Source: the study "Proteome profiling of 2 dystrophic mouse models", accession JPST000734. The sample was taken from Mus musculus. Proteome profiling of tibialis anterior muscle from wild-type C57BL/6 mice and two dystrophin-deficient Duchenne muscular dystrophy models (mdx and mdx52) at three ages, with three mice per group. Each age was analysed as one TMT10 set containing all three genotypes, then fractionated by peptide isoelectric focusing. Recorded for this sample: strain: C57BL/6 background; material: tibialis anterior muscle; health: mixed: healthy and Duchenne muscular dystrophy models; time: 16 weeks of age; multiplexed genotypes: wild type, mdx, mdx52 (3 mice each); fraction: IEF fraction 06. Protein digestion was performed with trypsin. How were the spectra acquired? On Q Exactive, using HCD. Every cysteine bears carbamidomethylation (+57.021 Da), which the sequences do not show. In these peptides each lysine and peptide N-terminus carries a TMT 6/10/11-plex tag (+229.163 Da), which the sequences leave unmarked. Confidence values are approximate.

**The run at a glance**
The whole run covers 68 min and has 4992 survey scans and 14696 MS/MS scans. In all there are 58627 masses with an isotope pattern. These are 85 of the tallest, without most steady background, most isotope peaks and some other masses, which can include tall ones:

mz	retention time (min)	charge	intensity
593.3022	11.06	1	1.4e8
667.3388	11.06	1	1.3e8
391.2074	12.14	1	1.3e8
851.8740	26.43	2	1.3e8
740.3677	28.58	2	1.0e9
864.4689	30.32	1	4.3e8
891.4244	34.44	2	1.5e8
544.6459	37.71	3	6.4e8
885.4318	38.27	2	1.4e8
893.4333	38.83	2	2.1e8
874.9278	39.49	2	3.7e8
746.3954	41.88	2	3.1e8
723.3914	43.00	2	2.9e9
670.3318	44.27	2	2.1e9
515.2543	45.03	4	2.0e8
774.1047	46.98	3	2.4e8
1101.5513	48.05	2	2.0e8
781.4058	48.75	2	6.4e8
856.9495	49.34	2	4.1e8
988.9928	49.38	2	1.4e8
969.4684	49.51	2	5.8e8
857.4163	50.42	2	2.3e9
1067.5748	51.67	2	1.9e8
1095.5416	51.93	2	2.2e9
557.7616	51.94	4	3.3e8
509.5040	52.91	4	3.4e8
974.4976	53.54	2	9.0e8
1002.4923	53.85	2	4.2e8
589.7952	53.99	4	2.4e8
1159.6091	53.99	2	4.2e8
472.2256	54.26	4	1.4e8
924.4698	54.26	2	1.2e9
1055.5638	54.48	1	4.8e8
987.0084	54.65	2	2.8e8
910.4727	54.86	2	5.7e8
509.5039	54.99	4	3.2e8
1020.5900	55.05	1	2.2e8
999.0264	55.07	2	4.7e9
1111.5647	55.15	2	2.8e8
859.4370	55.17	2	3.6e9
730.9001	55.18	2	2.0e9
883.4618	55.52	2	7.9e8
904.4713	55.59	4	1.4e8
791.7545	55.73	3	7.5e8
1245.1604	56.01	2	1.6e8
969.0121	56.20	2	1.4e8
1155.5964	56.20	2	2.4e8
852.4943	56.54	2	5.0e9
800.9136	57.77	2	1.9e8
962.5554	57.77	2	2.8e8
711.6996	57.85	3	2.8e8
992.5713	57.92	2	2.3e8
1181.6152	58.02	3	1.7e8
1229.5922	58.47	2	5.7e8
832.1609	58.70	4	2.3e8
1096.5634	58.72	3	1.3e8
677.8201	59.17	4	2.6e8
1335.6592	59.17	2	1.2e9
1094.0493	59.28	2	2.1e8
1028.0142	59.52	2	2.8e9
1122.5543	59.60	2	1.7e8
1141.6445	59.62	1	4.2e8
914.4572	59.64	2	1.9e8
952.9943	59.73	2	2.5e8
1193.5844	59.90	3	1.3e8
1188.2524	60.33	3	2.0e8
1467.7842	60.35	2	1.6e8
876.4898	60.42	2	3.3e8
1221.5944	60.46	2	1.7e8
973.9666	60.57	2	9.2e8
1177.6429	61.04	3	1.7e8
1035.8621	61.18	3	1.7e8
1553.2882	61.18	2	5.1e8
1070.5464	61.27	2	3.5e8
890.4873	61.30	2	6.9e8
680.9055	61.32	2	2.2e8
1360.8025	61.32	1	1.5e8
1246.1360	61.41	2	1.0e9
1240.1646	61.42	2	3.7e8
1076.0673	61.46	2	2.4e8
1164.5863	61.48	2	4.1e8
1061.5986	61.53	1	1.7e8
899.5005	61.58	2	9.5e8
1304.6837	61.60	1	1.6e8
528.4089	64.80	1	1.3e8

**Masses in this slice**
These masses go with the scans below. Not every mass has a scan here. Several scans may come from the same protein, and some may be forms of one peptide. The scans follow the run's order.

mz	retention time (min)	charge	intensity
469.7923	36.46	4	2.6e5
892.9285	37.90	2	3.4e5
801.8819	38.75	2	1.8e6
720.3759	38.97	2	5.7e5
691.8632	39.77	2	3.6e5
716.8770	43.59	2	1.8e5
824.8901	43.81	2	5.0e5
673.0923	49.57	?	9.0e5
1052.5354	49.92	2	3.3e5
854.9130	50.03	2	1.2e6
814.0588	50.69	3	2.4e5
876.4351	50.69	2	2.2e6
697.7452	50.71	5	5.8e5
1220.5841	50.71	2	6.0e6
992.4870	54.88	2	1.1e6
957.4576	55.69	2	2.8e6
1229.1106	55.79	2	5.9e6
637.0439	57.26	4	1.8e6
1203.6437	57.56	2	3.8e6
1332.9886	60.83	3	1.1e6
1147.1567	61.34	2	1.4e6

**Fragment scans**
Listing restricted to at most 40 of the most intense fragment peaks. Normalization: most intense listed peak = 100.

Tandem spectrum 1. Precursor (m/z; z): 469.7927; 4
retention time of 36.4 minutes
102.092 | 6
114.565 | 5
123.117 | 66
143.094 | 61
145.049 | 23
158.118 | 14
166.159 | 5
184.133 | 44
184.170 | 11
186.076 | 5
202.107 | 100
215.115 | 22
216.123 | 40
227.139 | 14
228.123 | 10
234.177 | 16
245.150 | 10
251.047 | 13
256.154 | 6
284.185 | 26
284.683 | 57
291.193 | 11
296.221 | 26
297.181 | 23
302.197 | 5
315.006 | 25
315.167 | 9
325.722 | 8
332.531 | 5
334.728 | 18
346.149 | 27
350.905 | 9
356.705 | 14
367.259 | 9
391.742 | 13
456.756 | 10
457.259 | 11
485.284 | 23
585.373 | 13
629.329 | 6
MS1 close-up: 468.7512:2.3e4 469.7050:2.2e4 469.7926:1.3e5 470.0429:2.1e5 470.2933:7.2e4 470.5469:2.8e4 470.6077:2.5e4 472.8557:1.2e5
Rank 1: no reliable match

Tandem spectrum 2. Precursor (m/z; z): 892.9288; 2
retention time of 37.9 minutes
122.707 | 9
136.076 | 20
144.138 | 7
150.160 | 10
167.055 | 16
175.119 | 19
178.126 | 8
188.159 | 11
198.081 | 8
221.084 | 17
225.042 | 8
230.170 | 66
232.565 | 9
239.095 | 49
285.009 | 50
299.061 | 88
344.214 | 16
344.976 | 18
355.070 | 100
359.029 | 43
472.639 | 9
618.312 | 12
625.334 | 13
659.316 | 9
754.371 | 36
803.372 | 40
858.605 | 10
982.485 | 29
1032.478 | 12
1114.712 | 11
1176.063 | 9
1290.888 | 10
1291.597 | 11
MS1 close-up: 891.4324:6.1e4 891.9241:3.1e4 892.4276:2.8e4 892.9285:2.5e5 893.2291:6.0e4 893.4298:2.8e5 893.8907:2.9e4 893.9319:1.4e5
Rank 1: NGSEADIDESLYSR
Reliability: 90%
Source protein: Ubiquitin-like modifier-activating enzyme 1 (Uba1, Q02053)
Identified fragments: {"whole tag": 230.17, "b6+": 803.37, "y6+": 754.37, "y8+": 982.49, "immonium Y": 136.08, "y1+": 175.12, "b1+": 344.21, "y5+": 625.33}

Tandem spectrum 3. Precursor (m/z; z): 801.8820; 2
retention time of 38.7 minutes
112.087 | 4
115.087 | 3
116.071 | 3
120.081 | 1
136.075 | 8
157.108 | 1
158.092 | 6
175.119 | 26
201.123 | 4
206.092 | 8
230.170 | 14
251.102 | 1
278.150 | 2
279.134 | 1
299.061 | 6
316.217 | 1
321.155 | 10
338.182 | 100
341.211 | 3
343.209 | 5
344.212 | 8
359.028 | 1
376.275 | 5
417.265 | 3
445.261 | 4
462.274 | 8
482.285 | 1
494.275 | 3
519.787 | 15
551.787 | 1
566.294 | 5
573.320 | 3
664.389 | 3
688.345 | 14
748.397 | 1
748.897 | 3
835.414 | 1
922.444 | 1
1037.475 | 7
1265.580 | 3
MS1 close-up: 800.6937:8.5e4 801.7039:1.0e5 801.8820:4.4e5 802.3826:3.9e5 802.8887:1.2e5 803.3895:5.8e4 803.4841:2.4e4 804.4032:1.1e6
Rank 1: NTQDFSDIN(+0.98)YR
Reliability: 99%
Source protein: Nebulin (Neb, A0A571BF58)
Identified fragments: {"y2+": 338.18, "y1+": 175.12, "b4+": 688.35, "whole tag": 230.17, "y2-NH3+": 321.16, "immonium Y": 136.08, "b1+": 344.21, "b7+": 1037.48, "y1-NH3+": 158.09, "y4+": 566.29, "immonium R-NH3": 112.09, "b2+": 445.26, "b3+": 573.32, "a2+": 417.27, "b9+": 1265.58, "y1-H2O+": 157.11, "b6+": 922.44, "a1+": 316.22, "immonium F": 120.08, "b5+": 835.41}

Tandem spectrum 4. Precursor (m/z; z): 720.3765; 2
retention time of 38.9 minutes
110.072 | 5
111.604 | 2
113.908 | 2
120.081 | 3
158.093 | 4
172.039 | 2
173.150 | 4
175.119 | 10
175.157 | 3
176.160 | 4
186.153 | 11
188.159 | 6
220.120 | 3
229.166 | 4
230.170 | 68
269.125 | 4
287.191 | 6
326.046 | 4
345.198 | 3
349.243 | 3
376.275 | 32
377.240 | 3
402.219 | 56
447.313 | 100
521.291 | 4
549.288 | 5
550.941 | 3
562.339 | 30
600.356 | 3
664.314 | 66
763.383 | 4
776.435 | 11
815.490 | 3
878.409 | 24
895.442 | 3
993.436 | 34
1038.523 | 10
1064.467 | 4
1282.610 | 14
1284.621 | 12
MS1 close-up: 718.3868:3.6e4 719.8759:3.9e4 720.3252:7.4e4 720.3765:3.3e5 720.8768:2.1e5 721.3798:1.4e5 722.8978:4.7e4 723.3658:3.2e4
Rank 1: GDFDVDDAK
Reliability: 99%
Source protein: Isoform 2 of Aspartyl/asparaginyl beta-hydroxylase (Asph, Q8BSY0-2) (or a close relative)
Identified fragments: {"y2+": 447.31, "whole tag": 230.17, "b4+": 664.31, "b2+": 402.22, "b7+": 993.44, "y1+": 376.28, "y3+": 562.34, "b6+": 878.41, "y5+": 776.44, "y7+": 1038.52, "b1+": 287.19, "b3+": 549.29, "b5+": 763.38, "a3+": 521.29, "b8+": 1064.47, "immonium F": 120.08}

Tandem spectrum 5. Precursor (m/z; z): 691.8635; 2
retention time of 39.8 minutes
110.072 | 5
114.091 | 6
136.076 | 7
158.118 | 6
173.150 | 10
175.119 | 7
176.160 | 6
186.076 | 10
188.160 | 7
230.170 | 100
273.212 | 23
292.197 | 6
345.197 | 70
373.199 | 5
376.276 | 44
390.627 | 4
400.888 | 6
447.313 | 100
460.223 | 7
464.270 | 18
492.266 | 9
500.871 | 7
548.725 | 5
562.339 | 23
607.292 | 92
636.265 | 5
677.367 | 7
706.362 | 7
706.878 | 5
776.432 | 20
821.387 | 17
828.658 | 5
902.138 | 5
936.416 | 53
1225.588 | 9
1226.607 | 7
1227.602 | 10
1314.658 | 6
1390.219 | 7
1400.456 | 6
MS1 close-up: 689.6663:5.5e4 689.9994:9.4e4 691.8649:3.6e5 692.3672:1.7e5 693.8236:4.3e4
Relative to scan 4, this peptide measures about 57.03 Da lighter. Shared peaks include scan 4's y1+, y2+, y3+ and y5+. Shifted by that mass: that scan's b2+ to 345.20 (b1+ here), b3+ to 492.27 (b2+ here), b4+ to 607.29 (b3+ here), b5+ to 706.36 (b4+ here), b6+ to 821.39 (b5+ here).
Rank 1: DFDVDDAK
Reliability: 99%
Source protein: Isoform 2 of Aspartyl/asparaginyl beta-hydroxylase (Asph, Q8BSY0-2) (or a close relative)
Identified fragments: {"whole tag": 230.17, "y2+": 447.31, "b3+": 607.29, "b1+": 345.20, "b6+": 936.42, "y1+": 376.28, "y3+": 562.34, "y5+": 776.43, "a2+": 464.27, "b5+": 821.39, "b2+": 492.27, "y4+": 677.37, "b4+": 706.36}

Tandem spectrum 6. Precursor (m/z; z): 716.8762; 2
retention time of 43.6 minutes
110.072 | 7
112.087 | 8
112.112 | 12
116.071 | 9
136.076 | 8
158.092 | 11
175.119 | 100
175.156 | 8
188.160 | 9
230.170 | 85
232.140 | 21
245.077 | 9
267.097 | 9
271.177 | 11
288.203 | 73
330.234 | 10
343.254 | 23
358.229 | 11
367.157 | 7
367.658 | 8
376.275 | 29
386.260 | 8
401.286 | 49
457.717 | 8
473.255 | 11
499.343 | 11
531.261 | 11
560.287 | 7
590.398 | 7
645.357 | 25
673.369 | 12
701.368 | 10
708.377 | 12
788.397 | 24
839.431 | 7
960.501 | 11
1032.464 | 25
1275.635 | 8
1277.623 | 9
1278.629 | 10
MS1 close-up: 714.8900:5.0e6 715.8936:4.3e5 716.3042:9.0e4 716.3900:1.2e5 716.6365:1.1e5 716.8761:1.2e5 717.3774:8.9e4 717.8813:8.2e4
Rank 1: QN(+0.98)SLDEDLIR
Reliability: 98%
Source protein: Ubiquitin-like modifier-activating enzyme 1 (Uba1, Q02053)
Identified fragments: {"y1+": 175.12, "whole tag": 230.17, "y2+": 288.20, "y3+": 401.29, "y5+": 645.36, "b7+": 1032.46, "b5+": 788.40, "b4+": 673.37, "b2+": 473.26, "b1+": 358.23, "y8+": 960.50, "y2-NH3+": 271.18, "y1-NH3+": 158.09, "a1+": 330.23, "int(DE)": 245.08, "immonium R-NH3": 112.09, "b3+": 560.29}

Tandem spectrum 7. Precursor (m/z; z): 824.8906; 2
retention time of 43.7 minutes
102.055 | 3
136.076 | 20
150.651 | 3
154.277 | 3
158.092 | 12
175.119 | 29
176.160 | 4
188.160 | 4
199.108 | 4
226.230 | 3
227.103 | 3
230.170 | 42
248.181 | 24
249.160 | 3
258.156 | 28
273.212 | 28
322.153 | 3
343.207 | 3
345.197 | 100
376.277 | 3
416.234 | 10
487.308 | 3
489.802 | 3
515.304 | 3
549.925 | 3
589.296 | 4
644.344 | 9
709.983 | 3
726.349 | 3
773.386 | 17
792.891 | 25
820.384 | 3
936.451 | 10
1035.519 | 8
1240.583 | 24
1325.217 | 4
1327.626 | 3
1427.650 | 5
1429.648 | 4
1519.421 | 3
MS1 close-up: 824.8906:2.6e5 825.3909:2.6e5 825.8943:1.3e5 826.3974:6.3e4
Rank 1: N(+0.98)AVEEYVYEM(+15.99)R
Reliability: 99%
Source protein: Heat shock 70 kDa protein 4 (Hspa4, Q61316)
Identified fragments: {"b1+": 345.20, "whole tag": 230.17, "y1+": 175.12, "y2-CH4SO+": 258.16, "parent-CH4SO++": 792.89, "y10-CH4SO+": 1240.58, "immonium Y": 136.08, "b5+": 773.39, "y1-NH3+": 158.09, "b6+": 936.45, "b2+": 416.23, "b4+": 644.34, "b7+": 1035.52, "a3+": 487.31, "y2+": 322.15, "b3+": 515.30, "immonium E": 102.06, "b9+": 1327.63}

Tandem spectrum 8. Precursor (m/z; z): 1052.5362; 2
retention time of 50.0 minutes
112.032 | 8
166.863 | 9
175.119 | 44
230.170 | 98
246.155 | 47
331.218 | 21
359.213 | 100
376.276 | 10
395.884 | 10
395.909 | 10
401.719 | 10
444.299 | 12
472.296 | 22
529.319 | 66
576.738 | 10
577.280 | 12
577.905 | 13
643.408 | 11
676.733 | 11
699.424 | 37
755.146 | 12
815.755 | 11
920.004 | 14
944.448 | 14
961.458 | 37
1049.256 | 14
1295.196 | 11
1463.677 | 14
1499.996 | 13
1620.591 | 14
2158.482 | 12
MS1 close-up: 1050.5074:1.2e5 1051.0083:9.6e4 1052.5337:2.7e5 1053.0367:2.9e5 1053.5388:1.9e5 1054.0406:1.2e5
Rank 1: ELGLGLSEDQISEEEAR
Reliability: 90%
Source protein: Vezatin (Vezt, Q3ZK22)
Identified fragments: {"b1+": 359.21, "whole tag": 230.17, "b3+": 529.32, "y2+": 246.16, "y1+": 175.12, "y8+": 961.46, "b5+": 699.42, "b2+": 472.30, "a1+": 331.22, "a2+": 444.30}

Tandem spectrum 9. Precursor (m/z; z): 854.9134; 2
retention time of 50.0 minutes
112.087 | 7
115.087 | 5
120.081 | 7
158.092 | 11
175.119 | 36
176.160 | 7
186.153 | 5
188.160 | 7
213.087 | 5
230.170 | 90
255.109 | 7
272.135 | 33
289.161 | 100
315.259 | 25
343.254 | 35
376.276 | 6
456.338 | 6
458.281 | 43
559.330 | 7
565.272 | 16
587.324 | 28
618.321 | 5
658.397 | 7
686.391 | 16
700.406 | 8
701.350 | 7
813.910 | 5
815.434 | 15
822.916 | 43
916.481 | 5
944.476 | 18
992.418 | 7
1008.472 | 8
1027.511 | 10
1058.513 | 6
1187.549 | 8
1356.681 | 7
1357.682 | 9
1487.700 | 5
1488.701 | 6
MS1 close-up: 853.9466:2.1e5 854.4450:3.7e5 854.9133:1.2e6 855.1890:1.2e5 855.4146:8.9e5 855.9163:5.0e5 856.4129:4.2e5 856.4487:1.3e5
Rank 1: IDEVEEM(+15.99)LTN(+0.98)NR
Reliability: 98%
Source protein: NADH dehydrogenase [ubiquinone] iron-sulfur protein 2, mitochondrial (Ndufs2, Q91WD5)
Identified fragments: {"y2+": 289.16, "whole tag": 230.17, "b2+": 458.28, "parent-CH4SO++": 822.92, "y1+": 175.12, "b1+": 343.25, "y2-NH3+": 272.14, "b3+": 587.32, "a1+": 315.26, "b6+": 944.48, "b4+": 686.39, "b5+": 815.43, "y1-NH3+": 158.09, "b7-CH4SO+": 1027.51, "y10-CH4SO+": 1187.55, "a4+": 658.40, "a3+": 559.33, "immonium R-NH3": 112.09, "y9-CH4SO+": 1058.51, "y5+": 618.32, "a6+": 916.48}

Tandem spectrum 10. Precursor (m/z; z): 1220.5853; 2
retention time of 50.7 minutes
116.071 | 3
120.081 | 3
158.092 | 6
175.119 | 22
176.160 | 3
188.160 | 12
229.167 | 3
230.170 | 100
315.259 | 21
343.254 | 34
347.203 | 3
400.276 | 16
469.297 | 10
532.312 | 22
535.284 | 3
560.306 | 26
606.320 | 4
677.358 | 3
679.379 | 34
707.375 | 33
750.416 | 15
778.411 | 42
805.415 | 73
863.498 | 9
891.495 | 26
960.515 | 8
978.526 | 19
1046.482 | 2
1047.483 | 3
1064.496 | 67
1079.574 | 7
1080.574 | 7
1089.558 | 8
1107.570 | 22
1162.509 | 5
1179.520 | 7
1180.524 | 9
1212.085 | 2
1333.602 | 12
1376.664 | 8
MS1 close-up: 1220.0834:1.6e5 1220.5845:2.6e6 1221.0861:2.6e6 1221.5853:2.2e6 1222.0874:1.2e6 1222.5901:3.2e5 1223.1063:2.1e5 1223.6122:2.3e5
Rank 1: IGCFALSEPGN(+0.98)GSDAGAASTTAR
Reliability: 99%
Source protein: Short-chain specific acyl-CoA dehydrogenase, mitochondrial (Acads, Q07417)
Identified fragments: {"whole tag": 230.17, "y9+": 805.42, "y12+": 1064.50, "b5+": 778.41, "a4+": 679.38, "b1+": 343.25, "b4+": 707.38, "b3+": 560.31, "b6+": 891.50, "a3+": 532.31, "y1+": 175.12, "b8+": 1107.57, "a1+": 315.26, "b7+": 978.53, "b2+": 400.28, "a5+": 750.42, "y15+": 1333.60, "a6+": 863.50, "y13+ isotope": 1180.52, "b11+": 1376.66, "b7-H2O+": 960.52, "b8-H2O+": 1089.56, "a8+ isotope": 1080.57, "y13+": 1179.52, "a8+": 1079.57, "y1-NH3+": 158.09, "y6+": 606.32, "y3+": 347.20, "immonium F": 120.08, "y7+": 677.36, "y5+": 535.28, "y12-H2O+": 1046.48}

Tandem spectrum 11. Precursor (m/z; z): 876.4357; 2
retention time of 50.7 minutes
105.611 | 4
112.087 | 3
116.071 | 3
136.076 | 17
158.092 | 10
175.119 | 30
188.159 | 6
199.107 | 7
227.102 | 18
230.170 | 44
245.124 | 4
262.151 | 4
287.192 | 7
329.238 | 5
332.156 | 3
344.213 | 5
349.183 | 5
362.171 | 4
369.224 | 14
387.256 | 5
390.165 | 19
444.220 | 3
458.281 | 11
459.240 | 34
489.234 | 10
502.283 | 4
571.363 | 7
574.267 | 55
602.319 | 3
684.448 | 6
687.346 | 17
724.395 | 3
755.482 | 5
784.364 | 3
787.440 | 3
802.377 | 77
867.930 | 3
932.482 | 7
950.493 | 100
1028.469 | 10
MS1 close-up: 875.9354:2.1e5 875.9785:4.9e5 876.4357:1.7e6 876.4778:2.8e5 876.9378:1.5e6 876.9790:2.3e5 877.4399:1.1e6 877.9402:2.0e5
Rank 1: no confident match

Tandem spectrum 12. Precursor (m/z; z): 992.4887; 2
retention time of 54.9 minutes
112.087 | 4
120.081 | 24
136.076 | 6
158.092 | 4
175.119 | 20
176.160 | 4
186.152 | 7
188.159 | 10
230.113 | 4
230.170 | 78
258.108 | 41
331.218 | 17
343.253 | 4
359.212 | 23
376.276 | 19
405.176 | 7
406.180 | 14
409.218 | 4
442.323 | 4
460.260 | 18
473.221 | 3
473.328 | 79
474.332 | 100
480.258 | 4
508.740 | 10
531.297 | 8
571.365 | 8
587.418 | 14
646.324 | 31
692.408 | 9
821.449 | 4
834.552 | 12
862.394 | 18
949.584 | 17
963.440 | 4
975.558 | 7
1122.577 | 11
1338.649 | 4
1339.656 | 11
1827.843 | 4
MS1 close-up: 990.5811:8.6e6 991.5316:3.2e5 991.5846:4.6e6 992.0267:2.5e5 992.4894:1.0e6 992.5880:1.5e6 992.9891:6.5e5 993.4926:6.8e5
Rank 1: ETADTDTAEQ(+0.98)VIASFR
Reliability: 99%
Source protein: Alpha-actinin-2 (Actn2, Q9JI91)
Identified fragments: {"whole tag": 230.17, "b4+": 646.32, "immonium F": 120.08, "b1+": 359.21, "y1+": 175.12, "b2+": 460.26, "b6+": 862.39, "a1+": 331.22, "y10+": 1122.58, "y6+": 692.41, "b3+": 531.30, "y7+": 821.45, "y1-NH3+": 158.09, "y3+": 409.22, "y12+": 1338.65, "immonium R-NH3": 112.09, "b7+": 963.44, "y4+": 480.26}

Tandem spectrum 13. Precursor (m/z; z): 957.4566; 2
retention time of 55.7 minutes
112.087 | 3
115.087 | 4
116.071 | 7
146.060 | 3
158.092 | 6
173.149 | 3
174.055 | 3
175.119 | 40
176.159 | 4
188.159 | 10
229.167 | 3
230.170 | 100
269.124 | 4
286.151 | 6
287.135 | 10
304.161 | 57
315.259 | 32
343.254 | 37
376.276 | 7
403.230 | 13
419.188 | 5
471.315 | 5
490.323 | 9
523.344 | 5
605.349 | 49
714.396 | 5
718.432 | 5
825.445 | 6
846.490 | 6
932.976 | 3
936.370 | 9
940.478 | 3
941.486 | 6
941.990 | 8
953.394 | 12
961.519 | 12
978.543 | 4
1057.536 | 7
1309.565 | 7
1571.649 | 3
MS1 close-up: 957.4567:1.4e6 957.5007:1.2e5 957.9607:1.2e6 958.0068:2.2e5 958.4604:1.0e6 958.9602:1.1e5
Rank 1: IFDLQDW(+3.99)SQEDER
Reliability: 85%
Source protein: Succinate--CoA ligase [ADP-forming] subunit beta, mitochondrial (Sucla2, Q9Z2I9)
Identified fragments: {"whole tag": 230.17, "y2+": 304.16, "b3+": 605.35, "y1+": 175.12, "b1+": 343.25, "a1+": 315.26, "y7+": 953.39, "b6+": 961.52, "y2-NH3+": 287.14, "y7-NH3+": 936.37, "b2+": 490.32, "y10+": 1309.57, "y1-NH3+": 158.09, "y2-H2O+": 286.15, "b5+": 846.49, "b4+": 718.43, "y3+": 419.19, "immonium R-NH3": 112.09, "y12+": 1571.65}

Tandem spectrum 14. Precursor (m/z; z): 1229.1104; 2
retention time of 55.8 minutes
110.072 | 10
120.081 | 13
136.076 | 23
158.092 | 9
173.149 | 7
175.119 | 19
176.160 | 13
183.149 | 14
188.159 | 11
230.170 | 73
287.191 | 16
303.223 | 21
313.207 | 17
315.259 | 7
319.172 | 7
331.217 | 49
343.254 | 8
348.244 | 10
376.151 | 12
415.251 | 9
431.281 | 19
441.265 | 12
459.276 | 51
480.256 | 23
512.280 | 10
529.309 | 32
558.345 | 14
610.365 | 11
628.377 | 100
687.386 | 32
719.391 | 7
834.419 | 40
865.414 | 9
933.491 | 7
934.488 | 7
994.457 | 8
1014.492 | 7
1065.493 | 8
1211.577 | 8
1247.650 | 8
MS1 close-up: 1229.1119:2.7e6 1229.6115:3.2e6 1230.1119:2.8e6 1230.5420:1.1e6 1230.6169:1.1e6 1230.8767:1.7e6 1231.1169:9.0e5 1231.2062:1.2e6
Rank 1: TQPYDVYDQVEFDVPIGSR
Reliability: 99%
Source protein: NADH dehydrogenase [ubiquinone] iron-sulfur protein 2, mitochondrial (Ndufs2, Q91WD5)
Identified fragments: {"y6+": 628.38, "whole tag": 230.17, "b2+": 459.28, "b1+": 331.22, "b5+": 834.42, "y5+": 529.31, "immonium Y": 136.08, "a1+": 303.22, "y1+": 175.12, "a2+": 431.28, "immonium F": 120.08, "int(PYD)": 376.15, "b2-H2O+": 441.27, "y6-H2O+": 610.37, "y5-NH3+": 512.28, "y1-NH3+": 158.09, "b8+": 1211.58, "b6+ isotope": 934.49, "b6+": 933.49, "y3+": 319.17, "b4+": 719.39}

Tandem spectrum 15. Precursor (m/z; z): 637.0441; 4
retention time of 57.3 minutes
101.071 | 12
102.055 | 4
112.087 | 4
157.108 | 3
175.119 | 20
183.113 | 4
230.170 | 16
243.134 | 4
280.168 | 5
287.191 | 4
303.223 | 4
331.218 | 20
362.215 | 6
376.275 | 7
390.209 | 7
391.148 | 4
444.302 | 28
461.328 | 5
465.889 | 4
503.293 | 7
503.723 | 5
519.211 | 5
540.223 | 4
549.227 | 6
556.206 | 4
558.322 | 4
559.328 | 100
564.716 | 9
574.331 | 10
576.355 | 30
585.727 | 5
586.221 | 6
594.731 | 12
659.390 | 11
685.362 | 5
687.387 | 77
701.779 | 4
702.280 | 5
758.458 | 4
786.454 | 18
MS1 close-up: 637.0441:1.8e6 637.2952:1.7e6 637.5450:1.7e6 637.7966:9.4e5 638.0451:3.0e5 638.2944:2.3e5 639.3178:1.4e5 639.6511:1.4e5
Rank 1: TLDQVLEDVDQCCQALSQR and a calcium ion in place of two protons (+37.947 Da), position not fixed by the fragments
Reliability: 90%
Source protein: Metaxin-2 (Mtx2, O88441)
Identified fragments: {"b3+": 559.33, "b4+": 687.39, "b2+": 444.30, "y1+": 175.12, "b1+": 331.22, "b5+": 786.45, "whole tag": 230.17, "immonium Q": 101.07, "a4+": 659.39, "y5+": 574.33, "y3+": 390.21, "y4+": 503.29, "y11++ isotope": 702.28, "y6-NH3+": 685.36, "a5+": 758.46, "a1+": 303.22, "immonium R-NH3": 112.09, "int(LE)": 243.13, "y11++": 701.78, "immonium E": 102.06, "y1-H2O+": 157.11}

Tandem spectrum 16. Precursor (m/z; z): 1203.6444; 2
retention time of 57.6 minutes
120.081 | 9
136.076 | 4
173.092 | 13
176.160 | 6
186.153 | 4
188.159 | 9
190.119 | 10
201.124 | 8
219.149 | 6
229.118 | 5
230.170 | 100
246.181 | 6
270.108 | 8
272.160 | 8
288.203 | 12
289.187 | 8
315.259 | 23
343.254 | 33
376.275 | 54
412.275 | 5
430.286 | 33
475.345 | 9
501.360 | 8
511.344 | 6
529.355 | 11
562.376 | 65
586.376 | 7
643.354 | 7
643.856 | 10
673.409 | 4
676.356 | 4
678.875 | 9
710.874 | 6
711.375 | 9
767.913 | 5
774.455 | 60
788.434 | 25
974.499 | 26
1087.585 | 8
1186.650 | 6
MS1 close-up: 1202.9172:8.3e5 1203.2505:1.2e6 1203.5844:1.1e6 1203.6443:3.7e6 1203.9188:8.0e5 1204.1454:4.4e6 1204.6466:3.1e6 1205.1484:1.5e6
Rank 1: ISVGSDADLVIW(+31.99)DPDSVK
Reliability: 85%
Source protein: Dihydropyrimidinase-related protein 2 (Dpysl2, O08553)
Identified fragments: {"whole tag": 230.17, "y3+": 562.38, "y5+": 774.46, "y1+": 376.28, "b1+": 343.25, "b2+": 430.29, "b8+": 974.50, "b6+": 788.43, "a1+": 315.26, "b3+": 529.36, "y2+": 475.35, "a3+": 501.36, "int(DL-CO)": 201.12, "b9+": 1087.59, "b4+": 586.38, "b10+": 1186.65, "b3-H2O+": 511.34, "b2-H2O+": 412.28, "int(DL)": 229.12, "b5+": 673.41}

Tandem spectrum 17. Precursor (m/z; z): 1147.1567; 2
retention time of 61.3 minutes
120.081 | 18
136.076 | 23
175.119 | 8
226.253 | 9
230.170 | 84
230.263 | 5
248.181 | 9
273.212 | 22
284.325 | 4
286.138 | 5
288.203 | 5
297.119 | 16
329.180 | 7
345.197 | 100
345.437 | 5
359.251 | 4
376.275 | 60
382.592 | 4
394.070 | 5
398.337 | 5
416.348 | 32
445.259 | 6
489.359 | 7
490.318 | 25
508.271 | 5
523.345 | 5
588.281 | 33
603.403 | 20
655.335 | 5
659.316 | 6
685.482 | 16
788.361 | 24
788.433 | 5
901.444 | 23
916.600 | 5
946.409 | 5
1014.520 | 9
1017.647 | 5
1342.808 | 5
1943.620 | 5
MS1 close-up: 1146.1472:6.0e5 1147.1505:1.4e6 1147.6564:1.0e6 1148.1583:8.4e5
Rank 1: N(+0.98)GADAELLVYTVTLINK
Reliability: 99%
Source protein: FH1/FH2 domain-containing protein 1 (Fhod1, Q6P9Q4)
Identified fragments: {"b1+": 345.20, "whole tag": 230.17, "y1+": 376.28, "b4+": 588.28, "y2+": 490.32, "b6+": 788.36, "immonium Y": 136.08, "b7+": 901.44, "y3+": 603.40, "b8+": 1014.52, "b5+": 659.32, "a3+": 445.26, "y7+": 1017.65, "y6+": 916.60, "y1-NH3+": 359.25}

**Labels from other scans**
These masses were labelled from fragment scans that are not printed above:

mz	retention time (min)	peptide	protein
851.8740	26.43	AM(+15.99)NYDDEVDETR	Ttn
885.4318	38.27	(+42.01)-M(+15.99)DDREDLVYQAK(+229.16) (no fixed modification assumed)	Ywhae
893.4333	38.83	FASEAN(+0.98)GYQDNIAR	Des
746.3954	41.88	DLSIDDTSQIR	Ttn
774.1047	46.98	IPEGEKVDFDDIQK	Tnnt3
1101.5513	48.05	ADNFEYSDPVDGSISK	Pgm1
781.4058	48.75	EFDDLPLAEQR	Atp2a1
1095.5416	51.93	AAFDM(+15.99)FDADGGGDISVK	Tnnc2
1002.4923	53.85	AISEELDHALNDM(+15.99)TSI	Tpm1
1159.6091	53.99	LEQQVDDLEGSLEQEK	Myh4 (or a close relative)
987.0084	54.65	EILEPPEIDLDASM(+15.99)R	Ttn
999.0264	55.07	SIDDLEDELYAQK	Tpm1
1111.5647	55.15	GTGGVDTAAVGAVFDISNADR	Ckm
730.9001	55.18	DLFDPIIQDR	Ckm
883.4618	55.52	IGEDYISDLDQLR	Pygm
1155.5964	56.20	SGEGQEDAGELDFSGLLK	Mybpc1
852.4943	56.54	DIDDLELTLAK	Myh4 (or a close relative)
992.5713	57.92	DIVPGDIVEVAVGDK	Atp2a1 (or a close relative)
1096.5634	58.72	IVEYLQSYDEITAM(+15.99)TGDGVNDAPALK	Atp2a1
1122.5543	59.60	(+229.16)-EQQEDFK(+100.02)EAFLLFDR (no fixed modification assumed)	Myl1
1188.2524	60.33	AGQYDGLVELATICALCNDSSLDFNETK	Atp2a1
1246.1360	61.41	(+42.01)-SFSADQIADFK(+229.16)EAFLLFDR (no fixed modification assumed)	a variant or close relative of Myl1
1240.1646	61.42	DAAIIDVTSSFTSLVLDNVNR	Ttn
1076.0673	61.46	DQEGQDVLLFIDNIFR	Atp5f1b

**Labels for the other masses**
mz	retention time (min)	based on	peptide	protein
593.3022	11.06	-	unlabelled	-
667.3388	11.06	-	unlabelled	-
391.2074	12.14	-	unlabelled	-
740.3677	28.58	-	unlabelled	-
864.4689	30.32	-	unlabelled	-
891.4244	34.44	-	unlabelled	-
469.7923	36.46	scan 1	unlabelled	-
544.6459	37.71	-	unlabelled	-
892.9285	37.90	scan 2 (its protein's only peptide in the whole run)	NGSEADIDESLYSR	Uba1 (rests on one peptide)
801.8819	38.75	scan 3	NTQDFSDIN(+0.98)YR	Neb
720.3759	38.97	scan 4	GDFDVDDAK	Asph (or a close relative)
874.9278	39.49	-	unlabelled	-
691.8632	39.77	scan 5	DFDVDDAK	Asph (or a close relative)
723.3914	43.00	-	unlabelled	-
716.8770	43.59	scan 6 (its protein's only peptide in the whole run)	QN(+0.98)SLDEDLIR	Uba1 (rests on one peptide)
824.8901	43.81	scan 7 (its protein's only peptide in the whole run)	N(+0.98)AVEEYVYEM(+15.99)R	Hspa4 (rests on one peptide)
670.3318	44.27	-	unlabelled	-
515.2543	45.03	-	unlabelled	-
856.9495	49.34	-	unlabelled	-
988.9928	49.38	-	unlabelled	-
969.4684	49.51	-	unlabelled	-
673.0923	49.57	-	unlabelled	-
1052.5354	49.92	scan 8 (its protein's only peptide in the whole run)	ELGLGLSEDQISEEEAR	Vezt (rests on one peptide)
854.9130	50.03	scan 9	IDEVEEM(+15.99)LTN(+0.98)NR	Ndufs2
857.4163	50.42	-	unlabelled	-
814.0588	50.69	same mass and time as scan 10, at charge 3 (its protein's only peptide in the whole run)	IGCFALSEPGN(+0.98)GSDAGAASTTAR	Acads (rests on one peptide)
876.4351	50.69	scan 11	unlabelled	-
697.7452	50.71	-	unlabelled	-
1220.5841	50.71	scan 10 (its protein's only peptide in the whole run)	IGCFALSEPGN(+0.98)GSDAGAASTTAR	Acads (rests on one peptide)
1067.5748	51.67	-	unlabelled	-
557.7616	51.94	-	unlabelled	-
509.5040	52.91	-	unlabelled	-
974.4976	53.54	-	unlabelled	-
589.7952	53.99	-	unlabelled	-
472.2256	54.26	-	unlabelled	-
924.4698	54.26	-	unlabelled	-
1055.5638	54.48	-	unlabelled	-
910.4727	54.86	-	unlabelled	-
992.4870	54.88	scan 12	ETADTDTAEQ(+0.98)VIASFR	Actn2
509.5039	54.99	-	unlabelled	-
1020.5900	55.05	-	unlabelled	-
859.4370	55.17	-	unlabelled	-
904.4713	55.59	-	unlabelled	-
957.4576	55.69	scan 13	IFDLQDW(+3.99)SQEDER	Sucla2
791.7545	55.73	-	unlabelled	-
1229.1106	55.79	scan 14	TQPYDVYDQVEFDVPIGSR	Ndufs2
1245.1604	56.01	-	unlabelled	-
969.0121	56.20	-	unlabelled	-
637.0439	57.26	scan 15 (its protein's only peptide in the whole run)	TLDQVLEDVDQCCQALSQR plus a calcium ion in place of two protons (+37.947 Da), site not determined	Mtx2 (rests on one peptide)
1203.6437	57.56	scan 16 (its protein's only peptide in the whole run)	ISVGSDADLVIW(+31.99)DPDSVK	Dpysl2 (rests on one peptide)
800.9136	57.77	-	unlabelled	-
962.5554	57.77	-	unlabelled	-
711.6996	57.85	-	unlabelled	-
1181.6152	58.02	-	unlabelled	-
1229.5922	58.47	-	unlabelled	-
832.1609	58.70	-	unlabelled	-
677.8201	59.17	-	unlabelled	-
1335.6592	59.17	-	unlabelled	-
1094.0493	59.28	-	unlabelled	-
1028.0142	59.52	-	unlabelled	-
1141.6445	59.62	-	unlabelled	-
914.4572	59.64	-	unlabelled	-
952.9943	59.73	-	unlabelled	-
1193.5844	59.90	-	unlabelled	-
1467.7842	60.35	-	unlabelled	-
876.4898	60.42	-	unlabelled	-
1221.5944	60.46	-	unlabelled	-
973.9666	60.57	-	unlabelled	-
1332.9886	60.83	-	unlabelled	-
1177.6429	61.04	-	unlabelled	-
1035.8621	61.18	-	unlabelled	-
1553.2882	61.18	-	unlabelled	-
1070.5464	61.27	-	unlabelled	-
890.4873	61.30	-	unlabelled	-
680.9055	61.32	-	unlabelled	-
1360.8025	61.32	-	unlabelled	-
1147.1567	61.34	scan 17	N(+0.98)GADAELLVYTVTLINK	Fhod1
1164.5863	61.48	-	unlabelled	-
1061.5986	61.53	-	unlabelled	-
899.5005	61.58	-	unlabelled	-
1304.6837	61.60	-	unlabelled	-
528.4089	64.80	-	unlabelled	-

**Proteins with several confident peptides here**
- Scans 2 and 6: 2 peptides of Ubiquitin-like modifier-activating enzyme 1 (Uba1, Q02053). These scans cover residues 44-57 and 375-384 of its 1058 residues.
- Scans 4 and 5: 2 peptides of Isoform 2 of Aspartyl/asparaginyl beta-hydroxylase (Asph, Q8BSY0-2). These scans cover residues 67-75 of its 207 residues. Each could also come from a close relative.
- Scans 9 and 14: 2 peptides of NADH dehydrogenase [ubiquinone] iron-sulfur protein 2, mitochondrial (Ndufs2, Q91WD5). These scans cover residues 255-266 and 305-323 of its 463 residues.